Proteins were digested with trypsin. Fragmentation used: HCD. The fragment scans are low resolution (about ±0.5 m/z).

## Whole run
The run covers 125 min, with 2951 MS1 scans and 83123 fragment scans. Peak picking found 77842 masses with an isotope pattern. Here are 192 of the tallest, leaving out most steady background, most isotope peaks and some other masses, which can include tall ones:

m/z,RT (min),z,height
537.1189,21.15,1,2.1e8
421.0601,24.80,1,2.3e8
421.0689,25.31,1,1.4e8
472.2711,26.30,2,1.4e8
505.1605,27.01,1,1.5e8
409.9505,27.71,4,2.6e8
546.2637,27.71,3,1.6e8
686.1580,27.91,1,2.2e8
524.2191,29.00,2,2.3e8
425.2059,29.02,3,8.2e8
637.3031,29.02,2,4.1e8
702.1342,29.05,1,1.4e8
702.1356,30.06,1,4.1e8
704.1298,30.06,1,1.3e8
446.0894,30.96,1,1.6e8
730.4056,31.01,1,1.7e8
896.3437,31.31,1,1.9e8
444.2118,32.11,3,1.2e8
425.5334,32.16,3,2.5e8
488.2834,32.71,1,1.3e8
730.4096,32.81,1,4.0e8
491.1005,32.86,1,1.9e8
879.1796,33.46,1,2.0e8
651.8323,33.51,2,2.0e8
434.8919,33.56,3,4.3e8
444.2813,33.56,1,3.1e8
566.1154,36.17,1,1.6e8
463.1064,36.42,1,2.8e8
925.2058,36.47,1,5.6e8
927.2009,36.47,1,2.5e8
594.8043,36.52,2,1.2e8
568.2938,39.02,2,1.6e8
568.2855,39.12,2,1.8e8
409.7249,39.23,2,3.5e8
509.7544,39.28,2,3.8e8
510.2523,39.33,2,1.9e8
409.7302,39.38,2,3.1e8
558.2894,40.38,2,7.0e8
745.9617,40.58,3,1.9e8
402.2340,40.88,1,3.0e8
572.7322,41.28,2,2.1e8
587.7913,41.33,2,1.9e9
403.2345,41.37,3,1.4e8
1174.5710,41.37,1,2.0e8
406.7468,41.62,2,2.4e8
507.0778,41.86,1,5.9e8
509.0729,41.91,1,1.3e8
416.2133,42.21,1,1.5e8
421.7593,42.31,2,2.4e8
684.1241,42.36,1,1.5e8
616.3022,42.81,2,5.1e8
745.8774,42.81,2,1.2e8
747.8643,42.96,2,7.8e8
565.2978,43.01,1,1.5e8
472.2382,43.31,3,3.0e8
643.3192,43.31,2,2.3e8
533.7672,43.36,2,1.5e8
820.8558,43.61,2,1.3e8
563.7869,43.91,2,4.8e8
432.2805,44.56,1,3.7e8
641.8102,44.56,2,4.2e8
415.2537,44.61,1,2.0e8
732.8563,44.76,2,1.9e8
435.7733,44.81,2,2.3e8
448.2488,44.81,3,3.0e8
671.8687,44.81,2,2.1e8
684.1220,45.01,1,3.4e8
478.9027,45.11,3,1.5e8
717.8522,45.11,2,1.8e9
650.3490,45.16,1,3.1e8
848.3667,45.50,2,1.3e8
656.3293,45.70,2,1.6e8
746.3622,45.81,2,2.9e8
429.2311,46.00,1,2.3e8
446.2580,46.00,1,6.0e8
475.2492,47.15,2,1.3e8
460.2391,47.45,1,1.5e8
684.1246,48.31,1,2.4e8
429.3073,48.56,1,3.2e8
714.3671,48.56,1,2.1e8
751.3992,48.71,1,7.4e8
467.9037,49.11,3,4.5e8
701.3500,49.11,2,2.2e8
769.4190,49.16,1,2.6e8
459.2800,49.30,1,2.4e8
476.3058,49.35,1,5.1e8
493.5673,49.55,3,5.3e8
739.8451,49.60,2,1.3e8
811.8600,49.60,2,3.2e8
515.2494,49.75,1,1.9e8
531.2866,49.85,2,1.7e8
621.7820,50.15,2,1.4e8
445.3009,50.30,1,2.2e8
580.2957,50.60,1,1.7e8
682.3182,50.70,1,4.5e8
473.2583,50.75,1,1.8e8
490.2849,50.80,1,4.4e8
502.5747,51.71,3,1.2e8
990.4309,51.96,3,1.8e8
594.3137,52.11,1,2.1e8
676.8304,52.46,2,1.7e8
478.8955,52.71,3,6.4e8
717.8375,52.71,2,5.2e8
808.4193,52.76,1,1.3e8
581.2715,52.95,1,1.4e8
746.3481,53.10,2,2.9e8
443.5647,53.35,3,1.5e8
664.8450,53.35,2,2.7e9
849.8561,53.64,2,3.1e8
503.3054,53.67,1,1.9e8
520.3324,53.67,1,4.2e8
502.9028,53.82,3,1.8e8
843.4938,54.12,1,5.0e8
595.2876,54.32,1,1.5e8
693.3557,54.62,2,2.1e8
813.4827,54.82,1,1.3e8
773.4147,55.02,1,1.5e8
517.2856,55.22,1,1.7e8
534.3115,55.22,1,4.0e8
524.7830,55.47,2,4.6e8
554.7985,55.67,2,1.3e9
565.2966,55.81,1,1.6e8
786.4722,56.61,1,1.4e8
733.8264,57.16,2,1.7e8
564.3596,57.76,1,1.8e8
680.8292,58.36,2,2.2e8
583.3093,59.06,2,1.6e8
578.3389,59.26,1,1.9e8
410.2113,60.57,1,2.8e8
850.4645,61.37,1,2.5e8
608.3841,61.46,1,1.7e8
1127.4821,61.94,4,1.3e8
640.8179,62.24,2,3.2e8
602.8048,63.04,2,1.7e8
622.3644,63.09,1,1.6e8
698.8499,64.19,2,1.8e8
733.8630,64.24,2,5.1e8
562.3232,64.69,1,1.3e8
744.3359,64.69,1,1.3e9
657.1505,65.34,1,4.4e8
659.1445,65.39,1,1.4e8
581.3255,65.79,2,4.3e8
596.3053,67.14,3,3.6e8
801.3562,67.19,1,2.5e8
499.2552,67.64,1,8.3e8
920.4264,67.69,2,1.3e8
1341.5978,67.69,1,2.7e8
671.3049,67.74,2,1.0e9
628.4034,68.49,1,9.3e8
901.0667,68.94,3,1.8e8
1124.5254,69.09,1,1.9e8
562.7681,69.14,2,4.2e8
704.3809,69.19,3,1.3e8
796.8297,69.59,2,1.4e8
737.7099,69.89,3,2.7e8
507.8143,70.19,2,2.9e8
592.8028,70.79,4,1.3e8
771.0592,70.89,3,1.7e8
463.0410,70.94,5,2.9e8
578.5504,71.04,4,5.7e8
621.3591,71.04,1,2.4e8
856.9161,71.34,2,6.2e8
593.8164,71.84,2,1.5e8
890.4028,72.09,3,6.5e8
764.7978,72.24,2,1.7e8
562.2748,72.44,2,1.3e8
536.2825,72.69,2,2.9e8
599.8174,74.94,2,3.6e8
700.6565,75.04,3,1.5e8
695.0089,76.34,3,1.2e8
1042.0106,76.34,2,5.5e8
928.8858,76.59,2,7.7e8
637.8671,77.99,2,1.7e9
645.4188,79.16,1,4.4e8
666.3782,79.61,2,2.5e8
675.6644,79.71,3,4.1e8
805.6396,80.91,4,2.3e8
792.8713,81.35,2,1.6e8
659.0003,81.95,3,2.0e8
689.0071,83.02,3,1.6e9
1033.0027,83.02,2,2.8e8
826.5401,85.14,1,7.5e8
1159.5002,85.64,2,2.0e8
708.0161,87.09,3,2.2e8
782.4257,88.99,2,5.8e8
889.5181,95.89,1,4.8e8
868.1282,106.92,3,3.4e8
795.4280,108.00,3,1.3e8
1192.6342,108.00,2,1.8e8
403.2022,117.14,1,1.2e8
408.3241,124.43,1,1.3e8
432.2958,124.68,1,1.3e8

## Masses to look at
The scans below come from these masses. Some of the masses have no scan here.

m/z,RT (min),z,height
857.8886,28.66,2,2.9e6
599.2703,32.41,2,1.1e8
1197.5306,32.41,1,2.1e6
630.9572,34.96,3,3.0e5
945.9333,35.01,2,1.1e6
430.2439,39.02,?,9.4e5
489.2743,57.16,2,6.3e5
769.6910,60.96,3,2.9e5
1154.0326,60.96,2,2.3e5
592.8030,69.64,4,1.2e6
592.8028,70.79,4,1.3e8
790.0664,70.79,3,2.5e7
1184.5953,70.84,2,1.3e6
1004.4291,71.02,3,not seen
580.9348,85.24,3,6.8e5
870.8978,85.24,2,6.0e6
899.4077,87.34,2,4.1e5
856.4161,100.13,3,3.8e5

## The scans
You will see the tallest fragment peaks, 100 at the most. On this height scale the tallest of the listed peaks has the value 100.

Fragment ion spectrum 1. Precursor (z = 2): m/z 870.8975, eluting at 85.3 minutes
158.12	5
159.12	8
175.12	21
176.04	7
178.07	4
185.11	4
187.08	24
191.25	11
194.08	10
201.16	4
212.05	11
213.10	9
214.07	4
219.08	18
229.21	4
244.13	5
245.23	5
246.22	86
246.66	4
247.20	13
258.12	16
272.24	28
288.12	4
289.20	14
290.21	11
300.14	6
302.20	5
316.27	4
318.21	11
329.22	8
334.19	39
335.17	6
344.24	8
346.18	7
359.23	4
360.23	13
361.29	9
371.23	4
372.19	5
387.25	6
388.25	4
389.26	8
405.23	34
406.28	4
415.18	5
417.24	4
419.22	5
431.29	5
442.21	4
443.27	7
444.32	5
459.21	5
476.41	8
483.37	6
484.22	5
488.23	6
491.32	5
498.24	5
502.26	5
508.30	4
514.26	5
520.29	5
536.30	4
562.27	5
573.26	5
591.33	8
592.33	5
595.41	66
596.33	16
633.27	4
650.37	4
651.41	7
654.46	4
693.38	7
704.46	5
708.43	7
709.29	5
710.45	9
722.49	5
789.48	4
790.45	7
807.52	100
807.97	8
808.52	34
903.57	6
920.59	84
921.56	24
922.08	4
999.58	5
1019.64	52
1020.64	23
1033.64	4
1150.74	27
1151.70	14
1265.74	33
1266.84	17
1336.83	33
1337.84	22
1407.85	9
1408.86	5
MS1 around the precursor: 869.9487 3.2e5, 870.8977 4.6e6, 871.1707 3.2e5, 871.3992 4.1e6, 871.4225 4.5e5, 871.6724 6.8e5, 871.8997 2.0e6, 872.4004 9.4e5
Labelled peaks: 175.12: y1 +R; 246.22: y2 +A; 508.30: y4 +FD; 595.41: y5 +S; 710.45: y6 +D; 807.52: y7 +P; 920.59: y8 +L; 1019.64: y9 +V; 1150.74: y10 +M; 1265.74: y11 +D; 1336.83: y12 +A; 1407.85: y13 +A; 187.08: b2 +DA; 334.19: b3 +F; 405.23: b4 +A; 476.41: b5 +A; 591.33: b6 +D; 722.49: b7 +M; 158.12: y1-NH3; 229.21: y2-NH3; 344.24: y3-NH3; 491.32: y4-NH3; 693.38: y6-NH3; 789.48: y7-H2O; 790.45: y7-NH3; 903.57: y8-NH3; 316.27: b3-H2O; 387.25: b4-H2O; 573.26: b6-H2O; 159.12: a2; 406.28: b4 13C; 596.33: y5 13C; 921.56: y8 13C; 1020.64: y9 13C; 1151.70: y10 13C; 1266.84: y11 13C; 1337.84: y12 13C; 1408.86: y13 13C
Call: DAFAADMVLPDSFDAR (99%)

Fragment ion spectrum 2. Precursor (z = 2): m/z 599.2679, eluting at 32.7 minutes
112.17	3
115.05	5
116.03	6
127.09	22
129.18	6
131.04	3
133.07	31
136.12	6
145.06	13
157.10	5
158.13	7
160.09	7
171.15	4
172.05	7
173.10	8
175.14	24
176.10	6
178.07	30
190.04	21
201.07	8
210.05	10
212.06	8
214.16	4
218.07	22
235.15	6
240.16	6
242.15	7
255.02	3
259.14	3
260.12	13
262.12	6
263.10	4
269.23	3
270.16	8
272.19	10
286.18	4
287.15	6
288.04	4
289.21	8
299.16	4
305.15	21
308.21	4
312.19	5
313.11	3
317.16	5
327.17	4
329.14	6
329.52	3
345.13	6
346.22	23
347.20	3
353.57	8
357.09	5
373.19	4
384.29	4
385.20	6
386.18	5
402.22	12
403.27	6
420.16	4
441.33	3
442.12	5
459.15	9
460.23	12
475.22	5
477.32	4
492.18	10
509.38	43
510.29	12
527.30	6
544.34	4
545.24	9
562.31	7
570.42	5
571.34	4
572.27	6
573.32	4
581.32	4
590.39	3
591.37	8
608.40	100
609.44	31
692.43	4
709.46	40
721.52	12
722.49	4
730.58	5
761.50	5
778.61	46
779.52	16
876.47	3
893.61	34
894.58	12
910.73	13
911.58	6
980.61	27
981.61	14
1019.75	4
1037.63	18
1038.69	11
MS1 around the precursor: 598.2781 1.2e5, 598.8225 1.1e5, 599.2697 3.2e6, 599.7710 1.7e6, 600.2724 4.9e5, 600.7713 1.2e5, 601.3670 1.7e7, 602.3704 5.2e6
Labelled peaks: 175.14: y1 +R; 289.21: y2 +N; 346.22: y3 +G; 509.38: y4 +Y; 608.40: y5 +V; 721.52: y6 +I; 778.61: y7 +G; 893.61: y8 +D; 980.61: y9 +S; 1037.63: y10 +G; 218.07: b2 +C[Carbamidomethyl]G; 305.15: b3 +S; 420.16: b4 +D; 477.32: b5 +G; 272.19: y2-NH3; 761.50: y7-NH3; 287.15: b3-H2O; 402.22: b4-H2O; 459.15: b5-H2O; 572.27: b6-H2O; 133.07: a1; 190.04: a2; 562.31: a6; 136.12: imm. Y; 510.29: y4 13C; 609.44: y5 13C; 722.49: y6 13C; 779.52: y7 13C; 894.58: y8 13C; 981.61: y9 13C; 1038.69: y10 13C
Call: C[Carbamidomethyl]GSDGIVYGNR (99%)

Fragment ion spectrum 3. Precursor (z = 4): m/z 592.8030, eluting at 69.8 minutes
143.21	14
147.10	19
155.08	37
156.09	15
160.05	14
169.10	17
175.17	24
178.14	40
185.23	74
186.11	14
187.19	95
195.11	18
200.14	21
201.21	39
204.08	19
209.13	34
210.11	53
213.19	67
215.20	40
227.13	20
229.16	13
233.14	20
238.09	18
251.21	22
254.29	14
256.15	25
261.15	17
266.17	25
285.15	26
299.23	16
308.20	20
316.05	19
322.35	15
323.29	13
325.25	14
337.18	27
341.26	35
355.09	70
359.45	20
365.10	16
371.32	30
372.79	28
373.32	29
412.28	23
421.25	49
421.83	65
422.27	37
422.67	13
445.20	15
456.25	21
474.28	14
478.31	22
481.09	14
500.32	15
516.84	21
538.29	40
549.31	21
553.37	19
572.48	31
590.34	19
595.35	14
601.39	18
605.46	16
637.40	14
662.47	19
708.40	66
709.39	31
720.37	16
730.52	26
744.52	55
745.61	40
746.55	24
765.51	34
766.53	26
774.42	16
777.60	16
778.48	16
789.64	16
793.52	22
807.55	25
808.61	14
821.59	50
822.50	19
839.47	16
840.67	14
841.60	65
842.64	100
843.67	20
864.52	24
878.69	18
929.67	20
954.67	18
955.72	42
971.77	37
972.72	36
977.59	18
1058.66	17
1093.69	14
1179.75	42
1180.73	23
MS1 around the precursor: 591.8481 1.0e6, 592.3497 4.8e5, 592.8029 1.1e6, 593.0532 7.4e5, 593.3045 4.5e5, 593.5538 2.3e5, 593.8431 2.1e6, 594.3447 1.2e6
Labelled peaks: 147.10: y1 +K; 341.26: y2 +H[Carbamidomethyl]; 412.28: y3 +A; 549.31: y4 +H; 662.47: y5 +L; 777.60: y6 +D; 864.52: y7 +S; 977.59: y8 +L; 1179.75: y10 +SD; 774.42: y14++; 478.31: b5; 708.40: b7 +DD; 355.09: b7++; 821.59: b8 +L; 595.35: b12++; 143.21: a2; 200.14: a3; 709.39: b7 13C; 822.50: b8 13C; 1180.73: y10 13C
Call: AVGHLDDLPGTLSDLSDLHAH[Carbamidomethyl]K (55%); AVGHLDDLPGTLSDLSDLH[Carbamidomethyl]AHK (10%); something unlisted (35%)
Too few site-determining ions to place the modification firmly.

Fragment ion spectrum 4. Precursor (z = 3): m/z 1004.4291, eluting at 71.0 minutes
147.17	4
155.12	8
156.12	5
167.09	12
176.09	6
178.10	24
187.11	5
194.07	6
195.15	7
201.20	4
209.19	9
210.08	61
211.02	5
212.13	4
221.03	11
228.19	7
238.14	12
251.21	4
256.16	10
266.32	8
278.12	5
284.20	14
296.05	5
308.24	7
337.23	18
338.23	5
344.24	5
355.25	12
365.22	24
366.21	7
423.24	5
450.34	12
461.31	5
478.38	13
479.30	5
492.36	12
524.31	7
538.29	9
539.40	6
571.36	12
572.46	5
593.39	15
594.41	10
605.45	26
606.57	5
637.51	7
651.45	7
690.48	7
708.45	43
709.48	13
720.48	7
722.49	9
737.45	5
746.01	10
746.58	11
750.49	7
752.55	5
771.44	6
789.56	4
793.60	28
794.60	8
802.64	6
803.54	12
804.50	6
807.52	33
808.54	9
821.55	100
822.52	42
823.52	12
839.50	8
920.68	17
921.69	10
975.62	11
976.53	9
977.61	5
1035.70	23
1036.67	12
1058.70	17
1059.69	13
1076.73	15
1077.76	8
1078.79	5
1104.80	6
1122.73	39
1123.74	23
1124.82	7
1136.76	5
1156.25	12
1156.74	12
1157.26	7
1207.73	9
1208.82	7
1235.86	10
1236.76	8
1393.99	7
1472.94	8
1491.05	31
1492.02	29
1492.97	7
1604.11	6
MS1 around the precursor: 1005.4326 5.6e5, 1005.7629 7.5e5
Labelled peaks: -
Call: none found

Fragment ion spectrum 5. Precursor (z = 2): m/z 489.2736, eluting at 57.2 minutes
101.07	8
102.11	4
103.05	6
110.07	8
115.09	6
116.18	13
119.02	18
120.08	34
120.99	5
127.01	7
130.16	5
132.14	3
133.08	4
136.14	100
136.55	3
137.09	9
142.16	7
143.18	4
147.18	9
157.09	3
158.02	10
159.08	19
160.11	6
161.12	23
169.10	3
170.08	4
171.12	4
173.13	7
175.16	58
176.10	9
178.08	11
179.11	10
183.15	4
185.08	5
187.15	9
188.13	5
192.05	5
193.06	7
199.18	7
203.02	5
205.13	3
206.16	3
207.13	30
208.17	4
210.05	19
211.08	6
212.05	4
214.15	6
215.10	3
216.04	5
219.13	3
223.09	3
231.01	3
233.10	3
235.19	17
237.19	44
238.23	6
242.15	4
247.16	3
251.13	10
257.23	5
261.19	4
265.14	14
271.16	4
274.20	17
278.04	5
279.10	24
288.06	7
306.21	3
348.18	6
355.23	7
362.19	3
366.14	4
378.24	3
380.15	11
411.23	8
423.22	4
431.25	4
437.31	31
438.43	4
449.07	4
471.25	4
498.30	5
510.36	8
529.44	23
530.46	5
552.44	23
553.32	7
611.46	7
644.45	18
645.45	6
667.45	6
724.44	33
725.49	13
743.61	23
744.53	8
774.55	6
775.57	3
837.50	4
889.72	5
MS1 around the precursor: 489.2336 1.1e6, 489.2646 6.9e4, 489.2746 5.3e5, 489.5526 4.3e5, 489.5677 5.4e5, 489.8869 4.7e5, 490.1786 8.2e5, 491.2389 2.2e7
Labelled peaks: 175.16: y1 +R; 529.44: y4 +LQL; 644.45: y5 +D; 743.61: y6 +V; 235.19: b2 +AY; 431.25: b4-H2O; 207.13: a2; 306.21: a3; 136.14: imm. Y; 530.46: y4 13C; 645.45: y5 13C; 744.53: y6 13C
Call: AYVDLQLR (98%)

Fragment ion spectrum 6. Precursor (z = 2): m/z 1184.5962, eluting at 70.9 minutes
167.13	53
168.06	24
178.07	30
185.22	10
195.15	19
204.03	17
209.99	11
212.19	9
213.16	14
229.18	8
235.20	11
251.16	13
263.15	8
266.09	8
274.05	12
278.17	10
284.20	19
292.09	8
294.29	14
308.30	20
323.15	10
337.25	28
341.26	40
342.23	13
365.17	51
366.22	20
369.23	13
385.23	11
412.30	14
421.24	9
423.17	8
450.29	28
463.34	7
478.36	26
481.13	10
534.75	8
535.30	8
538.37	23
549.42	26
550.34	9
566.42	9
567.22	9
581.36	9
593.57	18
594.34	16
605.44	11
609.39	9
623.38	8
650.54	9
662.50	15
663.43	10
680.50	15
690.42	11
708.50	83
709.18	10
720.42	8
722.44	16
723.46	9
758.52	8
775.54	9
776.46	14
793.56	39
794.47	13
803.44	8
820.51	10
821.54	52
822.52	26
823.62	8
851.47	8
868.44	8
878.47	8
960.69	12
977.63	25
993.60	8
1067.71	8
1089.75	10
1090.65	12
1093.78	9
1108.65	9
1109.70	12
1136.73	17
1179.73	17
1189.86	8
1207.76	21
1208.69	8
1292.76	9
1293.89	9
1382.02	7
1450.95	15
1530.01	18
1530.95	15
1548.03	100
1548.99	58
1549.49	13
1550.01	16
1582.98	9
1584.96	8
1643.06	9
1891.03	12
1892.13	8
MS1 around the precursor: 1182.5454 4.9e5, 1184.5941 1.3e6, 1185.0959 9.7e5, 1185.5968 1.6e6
Labelled peaks: 341.26: y2 +H[Carbamidomethyl]K; 412.30: y3 +A; 549.42: y4 +H; 662.50: y5 +L; 977.63: y8 +LSD; 1179.73: y10 +SD; 1292.76: y11 +L; 1450.95: y13 +GT; 1548.03: y14 +P; 1891.03: y17 +DDL; 365.17: b4; 478.36: b5 +L; 708.50: b7 +DD; 821.54: b8 +L; 1189.86: b12; 690.42: b7-H2O; 803.44: b8-H2O; 337.25: a4; 680.50: a7; 793.56: a8; 550.34: y4 13C; 822.52: b8 13C; 1293.89: y11 13C; 1548.99: y14 13C; 1892.13: y17 13C
Call: AVGHLDDLPGTLSDLSDLHAH[Carbamidomethyl]K (60%); AVGHLDDLPGTLSDLSDLH[Carbamidomethyl]AHK (10%); something unlisted (30%)
Too few site-determining ions to place the modification firmly.

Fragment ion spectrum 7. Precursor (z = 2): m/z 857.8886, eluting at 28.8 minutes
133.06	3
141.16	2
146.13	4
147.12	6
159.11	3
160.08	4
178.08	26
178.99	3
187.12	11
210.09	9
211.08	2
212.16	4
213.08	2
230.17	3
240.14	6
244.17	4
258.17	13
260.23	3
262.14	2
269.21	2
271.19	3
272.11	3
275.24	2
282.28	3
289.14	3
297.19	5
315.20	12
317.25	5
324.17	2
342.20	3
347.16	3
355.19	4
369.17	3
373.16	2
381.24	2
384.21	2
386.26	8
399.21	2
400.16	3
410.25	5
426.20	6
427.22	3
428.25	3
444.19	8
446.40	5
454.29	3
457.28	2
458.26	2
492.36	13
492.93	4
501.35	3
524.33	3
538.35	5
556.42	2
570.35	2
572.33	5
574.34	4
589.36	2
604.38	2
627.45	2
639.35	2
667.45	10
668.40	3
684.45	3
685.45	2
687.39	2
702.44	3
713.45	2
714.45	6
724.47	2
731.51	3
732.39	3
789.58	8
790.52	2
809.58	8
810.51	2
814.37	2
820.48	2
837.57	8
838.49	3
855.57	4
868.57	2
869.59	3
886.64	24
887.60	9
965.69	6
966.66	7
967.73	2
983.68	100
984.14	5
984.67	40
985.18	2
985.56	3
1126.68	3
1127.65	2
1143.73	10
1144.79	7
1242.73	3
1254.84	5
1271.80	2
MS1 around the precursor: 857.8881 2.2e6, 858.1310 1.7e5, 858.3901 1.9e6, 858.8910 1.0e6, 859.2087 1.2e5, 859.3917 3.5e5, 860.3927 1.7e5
Labelled peaks: 147.12: y1 +K; 260.23: y2 +L; 317.25: y3 +G; 446.40: y4 +E; 574.34: y5 +Q; 702.44: y6 +Q; 789.58: y7 +S; 886.64: y8 +P; 983.68: y9 +P; 492.36: y9++; 1143.73: y10 +C[Carbamidomethyl]; 187.12: b2 +AD; 258.17: b3 +A; 315.20: b4 +G; 444.19: b5 +E; 572.33: b6 +Q; 684.45: y6-H2O; 869.59: y8-NH3; 1126.68: y10-NH3; 240.14: b3-H2O; 297.19: b4-H2O; 426.20: b5-H2O; 714.45: b7-H2O; 159.11: a2; 230.17: a3; 790.52: y7 13C; 887.60: y8 13C; 1127.65: y10-NH3 13C; 1144.79: y10 13C
Call: ADAGEQC[Carbamidomethyl]PPSQQEGLK (99%)

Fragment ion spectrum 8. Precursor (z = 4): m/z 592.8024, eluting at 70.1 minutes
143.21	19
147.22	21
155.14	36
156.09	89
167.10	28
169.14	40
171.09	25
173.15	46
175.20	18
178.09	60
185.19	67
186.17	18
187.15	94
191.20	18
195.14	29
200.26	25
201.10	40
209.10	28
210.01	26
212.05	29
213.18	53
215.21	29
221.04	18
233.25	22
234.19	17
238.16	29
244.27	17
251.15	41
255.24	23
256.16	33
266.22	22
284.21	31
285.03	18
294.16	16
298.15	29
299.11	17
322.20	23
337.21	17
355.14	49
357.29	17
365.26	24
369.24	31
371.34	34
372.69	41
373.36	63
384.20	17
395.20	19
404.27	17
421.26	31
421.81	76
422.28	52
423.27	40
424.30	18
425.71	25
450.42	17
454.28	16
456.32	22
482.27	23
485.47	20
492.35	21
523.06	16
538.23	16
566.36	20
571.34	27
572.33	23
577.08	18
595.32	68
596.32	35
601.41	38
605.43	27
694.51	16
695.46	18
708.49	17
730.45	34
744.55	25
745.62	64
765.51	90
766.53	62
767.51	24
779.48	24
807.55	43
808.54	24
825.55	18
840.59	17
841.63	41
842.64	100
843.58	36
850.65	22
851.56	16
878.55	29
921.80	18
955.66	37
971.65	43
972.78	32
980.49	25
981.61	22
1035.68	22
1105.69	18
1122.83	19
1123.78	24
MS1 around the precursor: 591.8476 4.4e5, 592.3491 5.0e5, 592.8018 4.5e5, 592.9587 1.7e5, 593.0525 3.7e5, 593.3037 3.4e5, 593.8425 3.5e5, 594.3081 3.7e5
Labelled peaks: 147.22: y1 +K; 284.21: y2 +H; 355.14: y3 +A; 492.35: y4 +H; 605.43: y5 +L; 807.55: y7 +SD; 1035.68: y9 +DL; 422.28: b4; 765.51: b7 +LDD; 878.55: b8 +L; 266.22: y2-H2O; 337.21: y3-H2O; 200.26: a2; 404.27: b4-H2O or y7++; 808.54: y7 13C
Call: [Carbamidomethyl]-AVGHLDDLPGTLSDLSDLHAHK (45%); AVGH[Carbamidomethyl]LDDLPGTLSDLSDLHAHK (20%); something unlisted (35%)
Too few site-determining ions to place the modification firmly.

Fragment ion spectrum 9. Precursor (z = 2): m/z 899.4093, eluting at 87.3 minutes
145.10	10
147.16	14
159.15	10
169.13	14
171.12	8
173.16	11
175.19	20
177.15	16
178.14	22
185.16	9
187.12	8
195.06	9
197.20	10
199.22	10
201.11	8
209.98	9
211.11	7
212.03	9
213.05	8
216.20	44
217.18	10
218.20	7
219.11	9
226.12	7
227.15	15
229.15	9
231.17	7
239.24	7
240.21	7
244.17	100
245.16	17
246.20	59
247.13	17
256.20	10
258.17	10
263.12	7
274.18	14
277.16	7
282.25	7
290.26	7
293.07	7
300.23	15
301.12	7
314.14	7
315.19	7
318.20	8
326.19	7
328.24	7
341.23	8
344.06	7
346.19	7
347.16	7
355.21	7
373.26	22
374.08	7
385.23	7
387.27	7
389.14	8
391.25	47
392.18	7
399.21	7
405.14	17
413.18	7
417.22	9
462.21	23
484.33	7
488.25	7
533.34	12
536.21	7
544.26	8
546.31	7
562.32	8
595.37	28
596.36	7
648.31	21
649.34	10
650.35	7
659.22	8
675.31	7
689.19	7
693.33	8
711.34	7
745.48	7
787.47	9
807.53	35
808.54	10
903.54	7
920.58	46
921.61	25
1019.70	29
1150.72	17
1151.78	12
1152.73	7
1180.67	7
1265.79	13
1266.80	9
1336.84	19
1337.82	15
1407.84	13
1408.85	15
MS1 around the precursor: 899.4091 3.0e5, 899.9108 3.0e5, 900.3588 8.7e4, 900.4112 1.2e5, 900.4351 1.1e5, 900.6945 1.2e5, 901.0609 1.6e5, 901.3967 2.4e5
Compared with scan 1, this peptide measures about 57.02 Da heavier. Shared peaks include that scan's y5, y7, y8, y9, y10, y11, y12 and y13. Shifted by that mass: that scan's b2 to 244.17, b3 to 391.25, b4 to 462.21, b5 to 533.34, b6 to 648.31.
Labelled peaks: 175.19: y1 +R; 246.20: y2 +A; 595.37: y5 +SFD; 807.53: y7 +PD; 920.58: y8 +L; 1019.70: y9 +V; 1150.72: y10 +M; 1265.79: y11 +D; 1336.84: y12 +A; 1407.84: y13 +A; 173.16: b1 +[Carbamidomethyl]-D; 244.17: b2 +A; 391.25: b3 +F; 462.21: b4 +A; 533.34: b5 +A; 648.31: b6 +D; 229.15: y2-NH3; 693.33: y6-NH3; 903.54: y8-NH3; 226.12: b2-H2O; 373.26: b3-H2O; 145.10: a1; 216.20: a2; 374.08: b3-H2O 13C; 392.18: b3 13C; 596.36: y5 13C; 649.34: b6 13C; 808.54: y7 13C; 921.61: y8 13C; 1151.78: y10 13C; 1266.80: y11 13C; 1337.82: y12 13C
Call: [Carbamidomethyl]-DAFAADMVLPDSFDAR (85%); something unlisted (15%)

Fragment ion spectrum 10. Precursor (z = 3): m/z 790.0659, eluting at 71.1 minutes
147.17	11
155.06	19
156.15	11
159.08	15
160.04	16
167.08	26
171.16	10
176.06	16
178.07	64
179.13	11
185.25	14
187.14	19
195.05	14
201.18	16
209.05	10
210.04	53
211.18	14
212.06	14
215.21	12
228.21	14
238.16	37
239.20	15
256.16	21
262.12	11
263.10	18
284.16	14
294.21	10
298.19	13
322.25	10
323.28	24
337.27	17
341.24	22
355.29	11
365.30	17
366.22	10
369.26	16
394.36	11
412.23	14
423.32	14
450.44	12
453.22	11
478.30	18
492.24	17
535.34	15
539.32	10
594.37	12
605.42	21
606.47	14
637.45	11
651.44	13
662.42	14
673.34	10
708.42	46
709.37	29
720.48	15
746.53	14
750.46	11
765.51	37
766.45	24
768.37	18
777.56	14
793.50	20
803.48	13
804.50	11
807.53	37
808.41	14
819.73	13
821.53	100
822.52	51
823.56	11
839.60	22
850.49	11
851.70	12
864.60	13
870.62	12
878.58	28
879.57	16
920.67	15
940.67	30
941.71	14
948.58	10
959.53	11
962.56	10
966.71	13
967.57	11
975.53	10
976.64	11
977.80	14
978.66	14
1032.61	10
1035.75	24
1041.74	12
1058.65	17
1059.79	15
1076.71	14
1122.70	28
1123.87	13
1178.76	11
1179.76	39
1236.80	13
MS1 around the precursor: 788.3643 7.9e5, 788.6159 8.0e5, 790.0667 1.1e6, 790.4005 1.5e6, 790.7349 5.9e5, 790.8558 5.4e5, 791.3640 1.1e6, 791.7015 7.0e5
Labelled peaks: -
Call: no reliable match

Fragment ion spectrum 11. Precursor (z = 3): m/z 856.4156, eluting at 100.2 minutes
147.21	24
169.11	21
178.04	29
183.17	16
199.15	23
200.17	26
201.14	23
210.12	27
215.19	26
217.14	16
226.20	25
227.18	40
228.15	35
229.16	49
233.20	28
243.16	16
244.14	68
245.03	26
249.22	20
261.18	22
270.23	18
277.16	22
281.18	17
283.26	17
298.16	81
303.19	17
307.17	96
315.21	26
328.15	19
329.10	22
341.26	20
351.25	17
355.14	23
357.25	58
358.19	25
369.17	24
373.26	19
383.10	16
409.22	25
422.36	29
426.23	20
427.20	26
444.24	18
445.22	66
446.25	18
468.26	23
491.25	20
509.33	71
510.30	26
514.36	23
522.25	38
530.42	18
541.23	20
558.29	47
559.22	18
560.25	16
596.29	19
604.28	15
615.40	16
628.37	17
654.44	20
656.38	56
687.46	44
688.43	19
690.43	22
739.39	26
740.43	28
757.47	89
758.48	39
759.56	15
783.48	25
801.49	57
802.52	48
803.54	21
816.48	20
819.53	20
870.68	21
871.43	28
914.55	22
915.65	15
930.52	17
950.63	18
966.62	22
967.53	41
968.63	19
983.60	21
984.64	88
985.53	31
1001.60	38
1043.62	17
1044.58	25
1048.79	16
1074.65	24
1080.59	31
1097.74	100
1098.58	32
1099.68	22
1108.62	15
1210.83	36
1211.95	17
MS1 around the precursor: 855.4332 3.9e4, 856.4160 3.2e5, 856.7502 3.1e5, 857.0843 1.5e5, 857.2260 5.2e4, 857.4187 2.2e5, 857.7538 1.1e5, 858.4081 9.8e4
Labelled peaks: 147.21: y1 +K; 307.17: y2 +C[Carbamidomethyl]; 422.36: y3 +D; 509.33: y4 +S; 656.38: y5 +F; 757.47: y6 +T; 870.68: y7 +L; 984.64: y8 +N; 1097.74: y9 +L; 1210.83: y10 +I; 229.16: b2 +ID; 357.25: b3 +Q; 654.44: b6 +PAE; 801.49: b7 +F; 914.55: b8 +I; 1043.62: b9 +E; 739.39: y6-H2O; 740.43: y6-NH3; 783.48: b7-H2O or b14-H2O++; 510.30: y4 13C; 758.48: y6 13C; 915.65: b8 13C; 985.53: y8 13C; 1098.58: y9 13C; 1211.95: y10 13C
Call: IDQPAEFIEDQAILNLTFSDC[Carbamidomethyl]K (99%)

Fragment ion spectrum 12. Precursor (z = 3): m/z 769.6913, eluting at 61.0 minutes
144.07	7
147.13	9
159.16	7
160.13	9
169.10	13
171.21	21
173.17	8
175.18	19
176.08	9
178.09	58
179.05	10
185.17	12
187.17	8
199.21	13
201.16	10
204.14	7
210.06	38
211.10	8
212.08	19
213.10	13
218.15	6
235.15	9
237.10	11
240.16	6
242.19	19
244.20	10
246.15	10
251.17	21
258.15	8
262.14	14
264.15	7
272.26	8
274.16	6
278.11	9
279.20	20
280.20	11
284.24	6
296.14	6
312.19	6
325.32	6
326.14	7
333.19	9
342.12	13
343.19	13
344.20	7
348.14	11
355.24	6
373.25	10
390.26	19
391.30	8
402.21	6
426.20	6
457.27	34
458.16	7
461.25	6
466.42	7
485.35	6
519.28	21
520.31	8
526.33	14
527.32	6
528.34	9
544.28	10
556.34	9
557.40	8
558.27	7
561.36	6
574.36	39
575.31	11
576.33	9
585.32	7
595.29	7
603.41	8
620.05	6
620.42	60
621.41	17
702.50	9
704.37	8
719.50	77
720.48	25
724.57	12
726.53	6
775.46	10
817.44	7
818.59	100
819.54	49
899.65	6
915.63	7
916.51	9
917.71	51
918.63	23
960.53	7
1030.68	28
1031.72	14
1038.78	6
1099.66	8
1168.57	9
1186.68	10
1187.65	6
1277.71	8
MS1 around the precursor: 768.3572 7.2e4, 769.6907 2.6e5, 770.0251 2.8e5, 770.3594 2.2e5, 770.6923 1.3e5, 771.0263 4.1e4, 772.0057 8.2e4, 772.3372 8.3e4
Labelled peaks: 175.18: y1 +R; 390.26: y3 +TN; 519.28: y4 +E; 620.42: y5 +T; 719.50: y6 +V; 818.59: y7 +V; 917.71: y8 +V; 1030.68: y9 +I; 1277.71: y11 +SC[Carbamidomethyl]; 242.19: b2 +LQ; 574.36: b5 +TC[Carbamidomethyl]A; 272.26: y2-NH3; 373.25: y3-NH3; 603.41: y5-NH3; 899.65: y8-H2O; 325.32: b3-H2O; 485.35: b4-H2O; 556.34: b5-H2O; 520.31: y4 13C; 575.31: b5 13C; 621.41: y5 13C; 720.48: y6 13C; 819.54: y7 13C; 918.63: y8 13C; 1031.72: y9 13C
Call: LQTC[Carbamidomethyl]APDEDSC[Carbamidomethyl]IVVVTETNR (99%)

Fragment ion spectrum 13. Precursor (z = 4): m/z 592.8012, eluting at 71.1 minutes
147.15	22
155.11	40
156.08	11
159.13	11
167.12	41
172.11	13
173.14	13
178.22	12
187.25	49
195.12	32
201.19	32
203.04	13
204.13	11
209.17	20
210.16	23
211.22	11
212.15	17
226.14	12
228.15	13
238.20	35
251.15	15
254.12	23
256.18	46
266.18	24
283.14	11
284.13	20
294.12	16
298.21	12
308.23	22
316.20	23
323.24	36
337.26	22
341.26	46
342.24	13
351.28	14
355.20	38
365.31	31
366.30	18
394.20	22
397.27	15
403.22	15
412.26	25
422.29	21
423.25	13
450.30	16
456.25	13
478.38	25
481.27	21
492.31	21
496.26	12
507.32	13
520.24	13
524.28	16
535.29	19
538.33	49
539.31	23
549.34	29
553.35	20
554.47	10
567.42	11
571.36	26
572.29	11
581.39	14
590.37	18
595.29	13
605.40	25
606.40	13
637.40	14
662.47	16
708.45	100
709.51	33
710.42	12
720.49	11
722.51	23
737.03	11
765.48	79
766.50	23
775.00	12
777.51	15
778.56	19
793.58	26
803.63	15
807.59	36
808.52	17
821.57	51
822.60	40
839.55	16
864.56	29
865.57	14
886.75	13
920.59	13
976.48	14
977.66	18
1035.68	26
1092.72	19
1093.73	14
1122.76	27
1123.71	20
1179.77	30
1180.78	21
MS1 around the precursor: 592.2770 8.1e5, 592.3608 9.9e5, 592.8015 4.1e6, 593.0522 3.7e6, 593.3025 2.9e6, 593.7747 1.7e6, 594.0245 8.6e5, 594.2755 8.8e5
Labelled peaks: 147.15: y1 +K; 355.20: y3 +AH; 492.31: y4 +H; 605.40: y5 +L; 720.49: y6 +D; 807.59: y7 +S; 920.59: y8 +L; 1035.68: y9 +D; 1122.76: y10 +S; 422.29: b4; 765.48: b7 +LDD; 567.42: b11++; 606.40: y5 13C; 766.50: b7 13C; 808.52: y7 13C; 1123.71: y10 13C
Call: [Carbamidomethyl]-AVGHLDDLPGTLSDLSDLHAHK (30%); AVGHLDDLPGTLSDLSDLHAH[Carbamidomethyl]K (10%); AVGHLDDLPGTLSDLSDLH[Carbamidomethyl]AHK (10%); AVGHLDDLPGTLSD[Carbamidomethyl]LSDLHAHK (10%); something unlisted (40%)
Too few site-determining ions to place the modification firmly.

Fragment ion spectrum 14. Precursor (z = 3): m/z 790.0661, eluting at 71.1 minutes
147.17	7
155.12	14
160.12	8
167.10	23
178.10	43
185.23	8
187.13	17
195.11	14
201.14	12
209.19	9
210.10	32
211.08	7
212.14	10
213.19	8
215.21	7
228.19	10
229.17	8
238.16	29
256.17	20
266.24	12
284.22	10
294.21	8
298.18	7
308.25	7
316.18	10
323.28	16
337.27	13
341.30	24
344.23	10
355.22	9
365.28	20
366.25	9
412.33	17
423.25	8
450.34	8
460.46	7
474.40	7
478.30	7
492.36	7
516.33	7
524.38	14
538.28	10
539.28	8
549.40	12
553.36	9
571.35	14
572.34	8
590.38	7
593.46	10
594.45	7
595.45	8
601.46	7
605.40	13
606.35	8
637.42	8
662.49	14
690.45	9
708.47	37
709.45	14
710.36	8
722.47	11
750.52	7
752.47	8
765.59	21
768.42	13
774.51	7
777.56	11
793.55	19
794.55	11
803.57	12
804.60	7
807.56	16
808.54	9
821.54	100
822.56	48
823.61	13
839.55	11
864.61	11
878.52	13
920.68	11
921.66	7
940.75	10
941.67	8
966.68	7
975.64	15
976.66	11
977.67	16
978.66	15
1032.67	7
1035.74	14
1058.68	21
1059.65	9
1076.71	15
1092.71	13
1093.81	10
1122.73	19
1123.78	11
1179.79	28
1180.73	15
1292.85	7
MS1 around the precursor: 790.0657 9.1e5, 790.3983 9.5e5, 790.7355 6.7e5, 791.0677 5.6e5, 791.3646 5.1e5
Labelled peaks: 147.17: y1 +K; 284.22: y2 +H; 178.10: y3++ +A; 549.40: y4 +H[Carbamidomethyl]; 662.49: y5 +L; 777.56: y6 +D; 864.61: y7 +S; 977.67: y8 +L; 1092.71: y9 +D; 1179.79: y10 +S; 590.38: y10++; 1292.85: y11 +L; 774.51: y14++ +PGT; 228.19: b3 +AVG; 365.28: b4 +H; 593.46: b6 +LD; 708.47: b7 +D; 821.54: b8 +L; 975.64: b10 +PG; 1076.71: b11 +T; 595.45: b12++ +L; 690.45: b7-H2O; 803.57: b8-H2O; 1058.68: b11-H2O; 793.55: a8; 709.45: b7 13C; 804.60: b8-H2O 13C; 822.56: b8 13C; 976.66: b10 13C; 1059.65: b11-H2O 13C; 1093.81: y9 13C; 1180.73: y10 13C
Call: AVGHLDDLPGTLSDLSDLH[Carbamidomethyl]AHK (30%); AVGHLDDLPGTLSDLSDLHAH[Carbamidomethyl]K (20%); AVGHLDDLPGTLSDLSD[Carbamidomethyl]LHAHK (15%); AVGHLDDLPGTLSD[Carbamidomethyl]LSDLHAHK (5%); something unlisted (30%)
Too few site-determining ions to place the modification firmly.

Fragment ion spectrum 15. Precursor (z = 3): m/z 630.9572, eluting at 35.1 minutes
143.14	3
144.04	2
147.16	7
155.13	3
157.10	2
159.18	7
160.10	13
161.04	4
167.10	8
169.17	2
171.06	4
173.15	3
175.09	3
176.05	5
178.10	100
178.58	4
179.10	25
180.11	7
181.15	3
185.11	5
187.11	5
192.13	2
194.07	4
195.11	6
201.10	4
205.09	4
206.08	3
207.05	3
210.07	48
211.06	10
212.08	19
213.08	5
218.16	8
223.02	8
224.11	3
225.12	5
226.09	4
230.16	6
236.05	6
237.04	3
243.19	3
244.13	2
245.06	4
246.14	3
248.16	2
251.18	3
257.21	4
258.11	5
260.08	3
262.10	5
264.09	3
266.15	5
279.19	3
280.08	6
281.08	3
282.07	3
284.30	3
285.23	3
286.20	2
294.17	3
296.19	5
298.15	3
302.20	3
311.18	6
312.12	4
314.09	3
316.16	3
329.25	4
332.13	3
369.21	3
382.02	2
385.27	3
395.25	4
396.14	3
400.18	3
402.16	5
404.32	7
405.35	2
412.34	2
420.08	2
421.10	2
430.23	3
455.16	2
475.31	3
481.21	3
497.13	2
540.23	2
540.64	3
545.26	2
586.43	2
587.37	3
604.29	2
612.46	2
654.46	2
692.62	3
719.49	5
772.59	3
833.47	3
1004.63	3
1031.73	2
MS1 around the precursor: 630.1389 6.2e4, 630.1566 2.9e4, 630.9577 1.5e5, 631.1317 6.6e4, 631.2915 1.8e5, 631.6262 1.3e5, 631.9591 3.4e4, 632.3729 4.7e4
Labelled peaks: 147.16: y1 +K; 218.16: y2 +A; 404.32: y3 +W; 475.31: y4 +A; 604.29: y5 +E; 833.47: y7 +ND; 230.16: b2 +QT; 329.25: b3 +V; 430.23: b4 +T; 212.08: b2-H2O; 159.18: imm. W; 405.35: y3 13C
Call: QTVTQNTNGNNDEAWAK (99%)

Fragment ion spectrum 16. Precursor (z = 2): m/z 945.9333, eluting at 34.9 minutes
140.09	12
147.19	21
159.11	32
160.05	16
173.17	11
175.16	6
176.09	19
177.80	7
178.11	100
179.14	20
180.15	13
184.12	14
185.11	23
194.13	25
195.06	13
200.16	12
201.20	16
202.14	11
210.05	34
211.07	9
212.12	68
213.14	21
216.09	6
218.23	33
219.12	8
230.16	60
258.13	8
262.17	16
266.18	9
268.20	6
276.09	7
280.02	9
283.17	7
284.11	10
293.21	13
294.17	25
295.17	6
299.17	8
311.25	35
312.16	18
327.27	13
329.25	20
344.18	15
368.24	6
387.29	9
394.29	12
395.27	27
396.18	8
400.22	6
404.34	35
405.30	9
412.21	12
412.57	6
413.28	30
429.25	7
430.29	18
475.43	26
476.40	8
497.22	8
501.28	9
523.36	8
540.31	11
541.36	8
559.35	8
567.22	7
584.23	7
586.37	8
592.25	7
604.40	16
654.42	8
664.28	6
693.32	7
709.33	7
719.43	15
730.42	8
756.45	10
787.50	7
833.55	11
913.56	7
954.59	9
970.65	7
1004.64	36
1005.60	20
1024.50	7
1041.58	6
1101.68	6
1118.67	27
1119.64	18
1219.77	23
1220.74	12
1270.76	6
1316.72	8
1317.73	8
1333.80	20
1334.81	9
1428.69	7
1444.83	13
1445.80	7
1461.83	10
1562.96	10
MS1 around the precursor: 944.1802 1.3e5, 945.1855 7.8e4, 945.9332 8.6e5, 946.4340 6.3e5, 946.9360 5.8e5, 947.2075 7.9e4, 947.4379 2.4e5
Same neutral mass as scan 15, in a different charge state and at about the same time. Shared peaks include that scan's b3, b4, y1, y2, y3, y4, y5 and y7.
Labelled peaks: 147.19: y1 +K; 218.23: y2 +A; 404.34: y3 +W; 475.43: y4 +A; 604.40: y5 +E; 719.43: y6 +D; 833.55: y7 +N; 1004.64: y9 +GN; 1118.67: y10 +N; 1219.77: y11 +T; 1333.80: y12 +N; 1461.83: y13 +Q; 1562.96: y14 +T; 230.16: b2 +QT; 329.25: b3 +V; 430.29: b4 +T; 200.16: y2-H2O; 201.20: y2-NH3; 387.29: y3-NH3; 586.37: y5-H2O; 1101.68: y10-NH3; 1316.72: y12-NH3; 1444.83: y13-NH3; 212.12: b2-H2O; 311.25: b3-H2O; 412.21: b4-H2O; 413.28: b4-NH3; 540.31: b5-H2O; 654.42: b6-H2O; 756.45: b7-NH3; 1041.58: b10-NH3; 1270.76: b12-NH3; 159.11: imm. W; 405.30: y3 13C; 476.40: y4 13C; 1005.60: y9 13C; 1119.64: y10 13C; 1220.74: y11 13C; 1317.73: y12-NH3 13C; 1334.81: y12 13C; 1445.80: y13-NH3 13C
Call: QTVTQNTNGNNDEAWAK (99%)

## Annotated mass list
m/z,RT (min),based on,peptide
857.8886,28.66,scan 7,ADAGEQC[Carbamidomethyl]PPSQQEGLK
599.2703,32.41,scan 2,C[Carbamidomethyl]GSDGIVYGNR
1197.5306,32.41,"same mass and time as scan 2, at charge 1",C[Carbamidomethyl]GSDGIVYGNR
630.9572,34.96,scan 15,QTVTQNTNGNNDEAWAK
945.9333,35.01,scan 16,QTVTQNTNGNNDEAWAK
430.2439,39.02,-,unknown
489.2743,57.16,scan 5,AYVDLQLR
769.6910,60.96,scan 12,LQTC[Carbamidomethyl]APDEDSC[Carbamidomethyl]IVVVTETNR
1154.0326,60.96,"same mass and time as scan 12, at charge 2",LQTC[Carbamidomethyl]APDEDSC[Carbamidomethyl]IVVVTETNR
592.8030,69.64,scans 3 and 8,AVGHLDDLPGTLSDLSDLHAH[Carbamidomethyl]K (uncertain)
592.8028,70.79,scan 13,[Carbamidomethyl]-AVGHLDDLPGTLSDLSDLHAHK (only a guess)
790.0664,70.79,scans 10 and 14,AVGHLDDLPGTLSDLSDLH[Carbamidomethyl]AHK (only a guess)
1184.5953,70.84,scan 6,AVGHLDDLPGTLSDLSDLHAH[Carbamidomethyl]K (uncertain)
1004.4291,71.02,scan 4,unknown
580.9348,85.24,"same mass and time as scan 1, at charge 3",DAFAADMVLPDSFDAR
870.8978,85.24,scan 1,DAFAADMVLPDSFDAR
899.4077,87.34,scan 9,[Carbamidomethyl]-DAFAADMVLPDSFDAR
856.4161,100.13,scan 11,IDQPAEFIEDQAILNLTFSDC[Carbamidomethyl]K